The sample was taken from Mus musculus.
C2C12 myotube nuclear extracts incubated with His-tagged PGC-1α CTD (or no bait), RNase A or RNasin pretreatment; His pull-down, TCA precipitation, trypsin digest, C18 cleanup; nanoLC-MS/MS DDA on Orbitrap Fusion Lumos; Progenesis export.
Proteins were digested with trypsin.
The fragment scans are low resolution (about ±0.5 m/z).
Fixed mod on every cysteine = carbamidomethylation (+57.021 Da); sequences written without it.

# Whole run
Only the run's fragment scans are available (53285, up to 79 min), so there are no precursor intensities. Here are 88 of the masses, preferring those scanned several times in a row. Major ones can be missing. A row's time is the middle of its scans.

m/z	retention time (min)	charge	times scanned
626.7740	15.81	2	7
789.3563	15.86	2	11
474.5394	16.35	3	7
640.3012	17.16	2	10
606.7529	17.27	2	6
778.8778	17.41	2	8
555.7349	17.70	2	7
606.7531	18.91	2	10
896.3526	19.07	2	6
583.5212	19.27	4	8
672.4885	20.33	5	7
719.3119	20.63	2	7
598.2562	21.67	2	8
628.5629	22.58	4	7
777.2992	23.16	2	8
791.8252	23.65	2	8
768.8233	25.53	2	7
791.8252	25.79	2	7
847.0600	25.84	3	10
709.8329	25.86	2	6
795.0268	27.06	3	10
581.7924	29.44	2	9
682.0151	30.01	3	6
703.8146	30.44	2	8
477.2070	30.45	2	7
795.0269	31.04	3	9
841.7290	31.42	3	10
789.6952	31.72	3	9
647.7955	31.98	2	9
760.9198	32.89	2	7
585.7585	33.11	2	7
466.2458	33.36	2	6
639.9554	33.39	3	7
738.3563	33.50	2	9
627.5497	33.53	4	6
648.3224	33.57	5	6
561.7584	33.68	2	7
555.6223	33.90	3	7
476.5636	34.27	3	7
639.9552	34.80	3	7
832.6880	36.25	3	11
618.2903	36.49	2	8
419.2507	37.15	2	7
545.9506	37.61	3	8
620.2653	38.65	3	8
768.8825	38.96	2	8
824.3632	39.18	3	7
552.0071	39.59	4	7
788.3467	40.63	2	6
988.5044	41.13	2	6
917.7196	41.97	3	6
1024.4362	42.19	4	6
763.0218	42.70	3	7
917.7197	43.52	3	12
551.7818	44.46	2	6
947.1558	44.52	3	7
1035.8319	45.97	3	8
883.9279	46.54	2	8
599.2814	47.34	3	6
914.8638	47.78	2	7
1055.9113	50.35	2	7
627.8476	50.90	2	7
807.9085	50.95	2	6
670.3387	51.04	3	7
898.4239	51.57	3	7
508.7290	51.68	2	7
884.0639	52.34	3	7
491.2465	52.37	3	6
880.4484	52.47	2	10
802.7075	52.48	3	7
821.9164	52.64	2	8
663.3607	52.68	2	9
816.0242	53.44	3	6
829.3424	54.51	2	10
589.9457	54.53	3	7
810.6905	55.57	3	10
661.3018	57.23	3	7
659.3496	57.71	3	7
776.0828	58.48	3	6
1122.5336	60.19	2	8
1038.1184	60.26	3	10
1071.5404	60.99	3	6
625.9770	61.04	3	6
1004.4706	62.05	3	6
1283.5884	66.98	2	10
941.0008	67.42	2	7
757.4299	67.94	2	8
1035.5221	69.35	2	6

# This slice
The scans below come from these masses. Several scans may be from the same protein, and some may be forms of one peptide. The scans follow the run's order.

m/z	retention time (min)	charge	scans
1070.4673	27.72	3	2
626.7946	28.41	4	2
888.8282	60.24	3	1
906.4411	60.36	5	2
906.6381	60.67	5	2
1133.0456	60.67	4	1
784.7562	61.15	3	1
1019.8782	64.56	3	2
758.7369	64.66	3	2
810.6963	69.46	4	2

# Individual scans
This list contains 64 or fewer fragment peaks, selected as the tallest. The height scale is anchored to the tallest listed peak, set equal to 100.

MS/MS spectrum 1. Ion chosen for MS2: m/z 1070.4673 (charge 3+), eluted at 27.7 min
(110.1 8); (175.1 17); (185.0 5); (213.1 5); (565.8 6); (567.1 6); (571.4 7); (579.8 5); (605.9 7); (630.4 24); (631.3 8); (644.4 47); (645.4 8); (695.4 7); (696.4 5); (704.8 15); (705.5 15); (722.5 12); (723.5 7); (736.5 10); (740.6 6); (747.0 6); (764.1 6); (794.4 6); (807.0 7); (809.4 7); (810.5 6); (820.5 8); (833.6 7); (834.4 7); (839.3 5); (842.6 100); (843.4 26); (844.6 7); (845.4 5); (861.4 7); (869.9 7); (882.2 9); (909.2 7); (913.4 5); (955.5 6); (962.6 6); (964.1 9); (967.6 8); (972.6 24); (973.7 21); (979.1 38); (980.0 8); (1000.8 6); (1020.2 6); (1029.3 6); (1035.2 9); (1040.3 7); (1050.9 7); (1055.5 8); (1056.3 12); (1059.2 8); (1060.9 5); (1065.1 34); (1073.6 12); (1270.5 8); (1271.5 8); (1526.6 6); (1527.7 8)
Best match: CDNCRRPGAAEPSPDGTTGHTYNQYTQR
Match confidence: very likely, 90%
Protein: Fibronectin (Fn1, P11276)
Explained peaks:
mz,ion
110.1,imm(H)
175.1,y1
579.8,b10^2
605.9,y9^2
644.4,b11^2
695.4,y5
736.5,b13^2
764.1,y13^2
809.4,y6
842.6,b15^2
845.4,b6-NH3
869.9,y15^2
955.5,y7-NH3
972.6,y7
979.1,y26^3
1055.5,y8-H2O
1073.6,y8
1270.5,b11-NH3
1526.6,y13

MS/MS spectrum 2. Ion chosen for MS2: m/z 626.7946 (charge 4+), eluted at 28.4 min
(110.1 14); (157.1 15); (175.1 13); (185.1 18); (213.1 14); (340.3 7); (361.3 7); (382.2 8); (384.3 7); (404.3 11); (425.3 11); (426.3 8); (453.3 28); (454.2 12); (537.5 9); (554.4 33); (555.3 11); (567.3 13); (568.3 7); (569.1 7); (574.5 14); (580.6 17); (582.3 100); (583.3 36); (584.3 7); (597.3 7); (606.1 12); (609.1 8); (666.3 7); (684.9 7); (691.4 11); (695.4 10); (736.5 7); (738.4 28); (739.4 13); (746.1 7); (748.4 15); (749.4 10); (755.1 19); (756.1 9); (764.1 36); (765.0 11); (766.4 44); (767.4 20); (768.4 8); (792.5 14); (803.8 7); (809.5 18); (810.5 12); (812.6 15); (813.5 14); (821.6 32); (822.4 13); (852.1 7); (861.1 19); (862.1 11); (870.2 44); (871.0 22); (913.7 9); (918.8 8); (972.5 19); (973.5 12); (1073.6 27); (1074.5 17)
Compared with scan 1, this peptide measures about 705.23 Da lighter. Shared peaks include scan 1's y1, y5, y6, y7, y8, y9^2, y13^2 and y15^2.
Best match: RPGAAEPSPDGTTGHTYNQYTQR
Match confidence: near certain, 99%
Protein: Fibronectin (Fn1, P11276)
Explained peaks:
mz,ion
110.1,imm(H)
157.1,y1-H2O
175.1,y1
340.3,b7^2
382.2,b4
404.3,y3
425.3,a5
453.3,b5
537.5,y8^2
554.4,a6
567.3,y4
580.6,y15^3
582.3,b6
583.3,b6 isotope
606.1,y9^2
695.4,y5
738.4,a8
748.4,b8-H2O
755.1,y13-H2O^2
764.1,y13^2
766.4,b8
767.4,b8 isotope
809.5,y6
810.5,y6 isotope
821.6,y14^2
861.1,y15-H2O^2
870.2,y15^2
913.7,y16^2
972.5,y7
973.5,y7 isotope
1073.6,y8
1074.5,y8 isotope

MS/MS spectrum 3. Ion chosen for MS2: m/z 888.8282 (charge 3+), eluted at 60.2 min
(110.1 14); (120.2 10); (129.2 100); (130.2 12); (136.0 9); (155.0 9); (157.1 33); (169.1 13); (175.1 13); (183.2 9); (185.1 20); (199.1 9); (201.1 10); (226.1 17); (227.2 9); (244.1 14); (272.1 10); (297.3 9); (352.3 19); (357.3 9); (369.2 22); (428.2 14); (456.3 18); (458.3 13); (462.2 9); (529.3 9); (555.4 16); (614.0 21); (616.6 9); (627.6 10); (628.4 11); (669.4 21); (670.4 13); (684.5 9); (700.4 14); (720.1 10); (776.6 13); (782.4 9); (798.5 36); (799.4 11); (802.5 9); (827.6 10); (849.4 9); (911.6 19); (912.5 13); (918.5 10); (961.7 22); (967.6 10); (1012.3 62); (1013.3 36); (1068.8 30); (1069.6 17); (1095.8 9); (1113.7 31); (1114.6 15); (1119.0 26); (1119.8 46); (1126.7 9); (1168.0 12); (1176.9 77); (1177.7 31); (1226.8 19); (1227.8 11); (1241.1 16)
Best match: ALKDTLTSRPAQGVITTLENVSPPR
Match confidence: near certain, 99%
Protein: Fibronectin (Fn1, P11276)
Explained peaks:
mz,ion
175.1,y1
185.1,b2
272.1,y2
352.3,y3-NH3
369.2,y3
428.2,b4
456.3,y4
529.3,b5
555.4,y5
614.0,y11^2
669.4,y6
720.1,b14^2
776.6,b15^2
798.5,y7
799.4,y7 isotope
802.5,a8
911.6,y8
912.5,y8 isotope
961.7,y18^2
1012.3,y19^2
1068.8,y20^2
1113.7,y10
1114.6,y10 isotope
1126.7,a11
1176.9,y22^2
1226.8,y11
1227.8,y11 isotope

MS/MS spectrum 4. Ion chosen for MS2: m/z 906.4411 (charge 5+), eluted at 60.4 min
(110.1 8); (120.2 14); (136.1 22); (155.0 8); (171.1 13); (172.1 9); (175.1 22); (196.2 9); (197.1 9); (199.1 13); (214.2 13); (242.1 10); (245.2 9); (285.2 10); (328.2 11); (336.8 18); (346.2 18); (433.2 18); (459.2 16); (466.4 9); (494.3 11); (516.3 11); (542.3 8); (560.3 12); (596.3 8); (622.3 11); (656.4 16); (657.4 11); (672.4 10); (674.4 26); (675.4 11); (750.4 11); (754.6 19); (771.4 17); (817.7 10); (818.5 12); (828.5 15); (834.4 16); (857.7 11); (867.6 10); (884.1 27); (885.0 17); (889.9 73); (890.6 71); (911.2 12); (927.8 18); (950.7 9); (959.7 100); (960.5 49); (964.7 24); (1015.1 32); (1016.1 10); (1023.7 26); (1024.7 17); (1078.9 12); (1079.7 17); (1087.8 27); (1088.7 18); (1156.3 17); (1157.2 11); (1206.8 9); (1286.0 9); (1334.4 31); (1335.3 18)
Best match: TPFITNPGYDTENGIQLPGTTHQQPSVGQQMIFEEHGFRR
Match confidence: near certain, 98%
Protein: Fibronectin (Fn1, P11276)
Explained peaks:
mz,ion
110.1,imm(H)
120.2,imm(F)
136.1,imm(Y)
171.1,a2
175.1,y1
199.1,b2
328.2,b3-H2O
336.8,y5^2
346.2,b3
459.2,b4
542.3,b5-H2O
560.3,b5
596.3,y9^2
656.4,b6-H2O
672.4,y5
674.4,b6
675.4,b6 isotope
771.4,b7
828.5,b8
857.7,y22^3
867.6,y14^2
889.9,y23^3
911.2,y15^2
959.7,y16^2
1023.7,y17^2
1087.8,y18^2
1156.3,y19^2
1206.8,y20^2
1286.0,y22^2 or y34^3
1334.4,y23^2

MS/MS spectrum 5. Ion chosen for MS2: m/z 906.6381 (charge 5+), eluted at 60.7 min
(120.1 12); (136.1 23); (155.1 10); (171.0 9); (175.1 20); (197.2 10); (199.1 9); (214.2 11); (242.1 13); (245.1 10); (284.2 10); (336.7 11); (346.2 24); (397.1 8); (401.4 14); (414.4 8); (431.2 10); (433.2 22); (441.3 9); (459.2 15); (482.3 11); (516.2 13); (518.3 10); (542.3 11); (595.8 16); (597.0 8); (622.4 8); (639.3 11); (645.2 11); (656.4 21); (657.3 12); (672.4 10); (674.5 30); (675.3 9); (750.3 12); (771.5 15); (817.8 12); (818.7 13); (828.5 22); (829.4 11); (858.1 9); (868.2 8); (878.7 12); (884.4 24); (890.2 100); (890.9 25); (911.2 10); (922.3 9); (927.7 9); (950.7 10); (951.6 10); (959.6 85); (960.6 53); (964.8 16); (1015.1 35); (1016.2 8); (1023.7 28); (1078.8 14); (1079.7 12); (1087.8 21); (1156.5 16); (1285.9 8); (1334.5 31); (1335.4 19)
Relative to scan 4, this peptide measures about 0.98 Da heavier. The peaks in common include that scan's y1, y5, y5^2, y15^2, y16^2, y17^2, y23^2 and y23^3.
Best match: TPFITNPGYDTEN[Deamidated]GIQLPGTTHQQPSVGQQMIFEEHGFRR
Match confidence: toss-up, 55%
Alternative assignments: TPFITNPGYDTENGIQLPGTTHQ[Deamidated]QPSVGQQMIFEEHGFRR (long shot, 15%); TPFITNPGYDTENGIQLPGTTHQQ[Deamidated]PSVGQQMIFEEHGFRR (long shot, 10%); TPFITN[Deamidated]PGYDTENGIQLPGTTHQQPSVGQQMIFEEHGFRR (long shot, 5%)
Protein: Fibronectin (Fn1, P11276)
Explained peaks, assuming the first:
mz,ion
120.1,imm(F)
136.1,imm(Y)
175.1,y1
199.1,b2
336.7,y5^2
346.2,b3
401.4,y6^2
441.3,b4-H2O
459.2,b4
518.3,y4-NH3
542.3,b5-H2O
656.4,b6-H2O
672.4,y5
674.5,b6
675.3,b6 isotope
771.5,b7
828.5,b8
829.4,b8 isotope
890.2,y23^3
911.2,y15^2
927.7,y24^3
959.6,y16^2
1023.7,y17^2
1334.5,y23^2

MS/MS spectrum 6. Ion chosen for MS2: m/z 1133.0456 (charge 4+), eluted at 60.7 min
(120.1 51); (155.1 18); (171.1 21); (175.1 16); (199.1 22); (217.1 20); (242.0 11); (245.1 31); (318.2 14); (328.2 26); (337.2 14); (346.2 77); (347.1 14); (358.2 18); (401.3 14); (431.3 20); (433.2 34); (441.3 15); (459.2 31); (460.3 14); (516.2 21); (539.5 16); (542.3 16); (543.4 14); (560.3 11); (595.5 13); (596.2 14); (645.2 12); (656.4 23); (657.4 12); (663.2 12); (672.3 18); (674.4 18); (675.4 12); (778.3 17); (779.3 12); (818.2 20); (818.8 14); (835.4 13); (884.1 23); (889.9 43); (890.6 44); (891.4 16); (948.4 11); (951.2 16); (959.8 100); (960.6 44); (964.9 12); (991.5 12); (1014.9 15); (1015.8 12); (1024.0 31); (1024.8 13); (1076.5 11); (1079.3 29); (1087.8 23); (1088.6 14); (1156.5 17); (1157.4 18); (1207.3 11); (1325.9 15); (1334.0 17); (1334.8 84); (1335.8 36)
Best match: TPFITNPGYDTENGIQLPGTTHQQPSVGQQ[Deamidated]MIFEEHGFRR
Match confidence: long shot, 20%
Alternative assignments: TPFITNPGYDTENGIQLPGTTHQQPSVGQ[Deamidated]QMIFEEHGFRR (long shot, 20%); TPFITNPGYDTEN[Deamidated]GIQLPGTTHQQPSVGQQMIFEEHGFRR (long shot, 20%); TPFITNPGYDTENGIQLPGTTHQQ[Deamidated]PSVGQQMIFEEHGFRR (long shot, 15%)
Protein: Fibronectin (Fn1, P11276), if the peptide is right
Explained peaks, assuming the first:
mz,ion
120.1,imm(F)
171.1,a2
175.1,y1
199.1,b2
318.2,a3
328.2,b3-H2O
346.2,b3
401.3,y6^2
431.3,a4
441.3,b4-H2O
459.2,b4
539.5,y8^2
542.3,b5-H2O
560.3,b5
656.4,b6-H2O
657.4,b6-H2O isotope
672.3,y5
674.4,b6
890.6,y23^3
991.5,b9
1024.0,y17^2
1207.3,y20^2
1334.8,y23^2

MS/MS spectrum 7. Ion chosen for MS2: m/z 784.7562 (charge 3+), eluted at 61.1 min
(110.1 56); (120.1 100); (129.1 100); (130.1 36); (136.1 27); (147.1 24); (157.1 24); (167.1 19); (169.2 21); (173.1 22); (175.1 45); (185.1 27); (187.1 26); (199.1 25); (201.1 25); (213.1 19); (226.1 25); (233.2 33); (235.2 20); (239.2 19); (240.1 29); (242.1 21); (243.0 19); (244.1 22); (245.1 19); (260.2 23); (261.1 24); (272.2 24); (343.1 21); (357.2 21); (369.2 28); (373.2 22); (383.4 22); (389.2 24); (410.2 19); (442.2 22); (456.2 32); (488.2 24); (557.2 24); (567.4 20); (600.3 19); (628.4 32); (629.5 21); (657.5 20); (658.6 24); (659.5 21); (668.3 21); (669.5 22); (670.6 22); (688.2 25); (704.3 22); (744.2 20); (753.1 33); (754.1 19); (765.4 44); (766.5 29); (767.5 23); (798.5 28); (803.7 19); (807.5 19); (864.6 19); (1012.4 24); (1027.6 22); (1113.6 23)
Compared with scan 3, the neutral mass is about 312.22 Da lighter. Recurring here: scan 3's y1, y2, y3, y4, y7 and y10.
Best match: DTLTSRPAQGVITTLENVSPPR
Match confidence: very likely, 90%
Protein: Fibronectin (Fn1, P11276)
Explained peaks:
mz,ion
157.1,y1-H2O
175.1,y1
185.1,y3^2
199.1,b2-H2O
272.2,y2
369.2,y3
456.2,y4
798.5,y7
1012.4,y9
1027.6,b10
1113.6,y10

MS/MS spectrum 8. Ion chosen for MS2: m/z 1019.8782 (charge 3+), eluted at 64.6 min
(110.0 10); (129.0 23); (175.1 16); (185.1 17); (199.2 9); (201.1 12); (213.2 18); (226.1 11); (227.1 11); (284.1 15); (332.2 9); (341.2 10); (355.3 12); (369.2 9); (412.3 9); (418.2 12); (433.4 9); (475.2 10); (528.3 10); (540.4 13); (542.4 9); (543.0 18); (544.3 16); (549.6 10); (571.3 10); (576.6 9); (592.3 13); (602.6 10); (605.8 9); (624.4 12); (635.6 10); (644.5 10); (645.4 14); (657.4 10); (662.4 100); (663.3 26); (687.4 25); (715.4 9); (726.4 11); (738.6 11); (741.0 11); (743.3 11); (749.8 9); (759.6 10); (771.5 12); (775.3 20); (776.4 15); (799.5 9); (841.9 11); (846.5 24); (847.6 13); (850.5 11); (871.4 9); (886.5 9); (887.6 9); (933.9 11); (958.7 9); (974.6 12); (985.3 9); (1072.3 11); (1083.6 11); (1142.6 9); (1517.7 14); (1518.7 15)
Best match: VLAQKFPEGLVTGSLPASCQQALPFGSVR
Match confidence: near certain, 99%
Protein: Centrosomal protein of 41 kDa (Cep41, Q99NF3)
Explained peaks:
mz,ion
175.1,y1
185.1,a2
213.2,b2
284.1,b3
412.3,b4
418.2,y4
540.4,b5
542.4,b10^2
662.4,y6
663.3,y6 isotope
687.4,b6
759.6,y14^2
775.3,y7
846.5,y8
847.6,y8 isotope
974.6,y9
1083.6,b10
1142.6,b22^2
1517.7,y14
1518.7,y14 isotope

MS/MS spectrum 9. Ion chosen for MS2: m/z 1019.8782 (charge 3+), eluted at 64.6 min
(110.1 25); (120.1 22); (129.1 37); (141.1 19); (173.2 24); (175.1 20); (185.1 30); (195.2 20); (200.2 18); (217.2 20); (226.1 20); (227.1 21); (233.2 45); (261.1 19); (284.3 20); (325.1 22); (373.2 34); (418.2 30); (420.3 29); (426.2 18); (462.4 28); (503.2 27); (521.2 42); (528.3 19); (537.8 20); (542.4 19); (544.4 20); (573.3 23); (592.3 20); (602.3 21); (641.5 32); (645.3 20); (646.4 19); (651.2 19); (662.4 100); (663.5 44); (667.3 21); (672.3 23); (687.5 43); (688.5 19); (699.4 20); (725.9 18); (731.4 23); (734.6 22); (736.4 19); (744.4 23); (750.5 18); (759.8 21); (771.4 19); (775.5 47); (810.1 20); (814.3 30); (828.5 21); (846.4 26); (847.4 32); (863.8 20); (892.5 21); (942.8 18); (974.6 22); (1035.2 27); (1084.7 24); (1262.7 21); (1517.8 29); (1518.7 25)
The same precursor as scan 8 and at about the same time. Shared peaks include that scan's b10^2, y1, y4, y6, y7, y9, y14 and y14^2.
Best match: VLAQKFPEGLVTGSLPASCQQALPFGSVR
Match confidence: very likely, 90%
Protein: Centrosomal protein of 41 kDa (Cep41, Q99NF3)
Explained peaks:
mz,ion
120.1,imm(F)
175.1,y1
185.1,a2
195.2,b2-H2O
284.3,b3
418.2,y4
542.4,b10^2
662.4,y6
663.5,y6 isotope
687.5,b6
688.5,b6 isotope
750.5,y14-H2O^2
759.8,y14^2
771.4,b15^2
775.5,y7
828.5,y8-H2O
974.6,y9
1084.7,y10-H2O
1262.7,y11
1517.8,y14
1518.7,y14 isotope

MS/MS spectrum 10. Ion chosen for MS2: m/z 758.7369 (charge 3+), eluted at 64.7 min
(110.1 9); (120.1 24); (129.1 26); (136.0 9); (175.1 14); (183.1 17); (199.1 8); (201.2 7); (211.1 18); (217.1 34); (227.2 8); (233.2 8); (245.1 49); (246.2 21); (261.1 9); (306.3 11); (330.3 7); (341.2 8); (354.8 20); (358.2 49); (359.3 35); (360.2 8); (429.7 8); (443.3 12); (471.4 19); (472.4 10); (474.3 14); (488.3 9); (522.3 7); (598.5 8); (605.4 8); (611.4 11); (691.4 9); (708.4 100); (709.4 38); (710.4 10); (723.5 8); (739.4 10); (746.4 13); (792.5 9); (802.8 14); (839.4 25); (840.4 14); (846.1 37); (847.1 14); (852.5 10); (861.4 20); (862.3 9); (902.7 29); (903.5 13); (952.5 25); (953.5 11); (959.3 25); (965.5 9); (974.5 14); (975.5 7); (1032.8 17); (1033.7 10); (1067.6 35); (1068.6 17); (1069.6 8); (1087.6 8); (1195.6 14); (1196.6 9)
Best match: IPFLLSGTSYKDLMPHDLAR
Match confidence: near certain, 99%
Protein: Trifunctional enzyme subunit beta, mitochondrial (Hadhb, Q99JY0)
Explained peaks:
mz,ion
110.1,imm(H)
120.1,imm(F)
136.0,imm(Y)
175.1,y1
183.1,a2
211.1,b2
246.2,y2
306.3,y5^2
330.3,a3
341.2,y3-H2O
354.8,y6^2
358.2,b3
359.3,y3
360.2,y3 isotope
443.3,a4
471.4,b4
474.3,y4
598.5,y10^2
611.4,y5
691.4,y6-NH3
708.4,y6
709.4,y6 isotope
723.5,y12^2
802.8,y14^2
839.4,y7
840.4,y7 isotope
846.1,y15^2
902.7,y16^2
952.5,y8
953.5,y8 isotope
959.3,y17^2
1032.8,y18^2
1067.6,y9
1068.6,y9 isotope
1195.6,y10
1196.6,y10 isotope

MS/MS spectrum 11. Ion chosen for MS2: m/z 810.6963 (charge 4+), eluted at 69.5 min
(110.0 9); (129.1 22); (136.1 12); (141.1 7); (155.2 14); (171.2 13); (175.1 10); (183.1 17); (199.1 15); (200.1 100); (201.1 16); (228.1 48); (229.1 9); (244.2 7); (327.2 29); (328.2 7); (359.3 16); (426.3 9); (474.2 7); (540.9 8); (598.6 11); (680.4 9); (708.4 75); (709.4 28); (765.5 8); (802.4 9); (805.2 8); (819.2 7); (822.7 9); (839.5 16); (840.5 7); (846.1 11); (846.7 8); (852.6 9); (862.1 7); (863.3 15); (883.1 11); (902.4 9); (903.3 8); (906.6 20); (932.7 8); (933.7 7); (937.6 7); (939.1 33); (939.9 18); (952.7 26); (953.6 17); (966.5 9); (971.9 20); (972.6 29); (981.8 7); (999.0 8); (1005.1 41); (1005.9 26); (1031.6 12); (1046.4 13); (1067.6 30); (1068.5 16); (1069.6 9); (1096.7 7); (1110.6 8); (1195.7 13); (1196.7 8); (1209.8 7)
Compared with scan 10, the neutral mass is about 965.57 Da heavier. Recurring here: scan 10's y7, y8, y9, y10, y10^2, y14^2, y15^2 and y16^2.
Best match: NIVVVEGVRIPFLLSGTSYKDLMPHDLAR
Match confidence: near certain, 99%
Protein: Trifunctional enzyme subunit beta, mitochondrial (Hadhb, Q99JY0)
Explained peaks:
mz,ion
110.0,imm(H)
136.1,imm(Y)
175.1,y1
200.1,a2
228.1,b2
327.2,b3
359.3,y3
426.3,b4
474.2,y4
598.6,y10^2
708.4,y6
709.4,y6 isotope
802.4,y14^2
819.2,b15^2
839.5,y7
840.5,y7 isotope
846.1,y15^2
902.4,y16^2
932.7,b18-H2O^2
939.1,y25^3
952.7,y8
953.6,y8 isotope
966.5,b9
971.9,y26^3
1005.1,y27^3
1067.6,y9
1068.5,y9 isotope
1195.7,y10
1196.7,y10 isotope

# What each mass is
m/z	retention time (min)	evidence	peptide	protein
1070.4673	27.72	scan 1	CDNCRRPGAAEPSPDGTTGHTYNQYTQR	Fn1
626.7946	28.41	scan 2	RPGAAEPSPDGTTGHTYNQYTQR	Fn1
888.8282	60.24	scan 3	ALKDTLTSRPAQGVITTLENVSPPR	Fn1
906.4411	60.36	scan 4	TPFITNPGYDTENGIQLPGTTHQQPSVGQQMIFEEHGFRR	Fn1
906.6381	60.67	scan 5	TPFITNPGYDTEN[Deamidated]GIQLPGTTHQQPSVGQQMIFEEHGFRR (site uncertain)	Fn1
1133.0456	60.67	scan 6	TPFITNPGYDTENGIQLPGTTHQQPSVGQQ[Deamidated]MIFEEHGFRR (only a guess)	Fn1, if the peptide is right
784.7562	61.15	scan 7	DTLTSRPAQGVITTLENVSPPR	Fn1
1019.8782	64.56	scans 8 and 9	VLAQKFPEGLVTGSLPASCQQALPFGSVR	Cep41
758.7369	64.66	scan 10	IPFLLSGTSYKDLMPHDLAR	Hadhb
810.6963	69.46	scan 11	NIVVVEGVRIPFLLSGTSYKDLMPHDLAR	Hadhb

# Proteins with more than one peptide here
- Scans 1, 2, 3, 4, 5 and 7: 5 peptides of Fibronectin (Fn1, P11276). These scans cover residues 1884-1908, 2110-2149 and 2420-2447 of its 2477 residues. Scan 6 may belong here too.
- Scans 10 and 11: 2 peptides of Trifunctional enzyme subunit beta, mitochondrial (Hadhb, Q99JY0). These scans cover residues 54-82 of its 475 residues.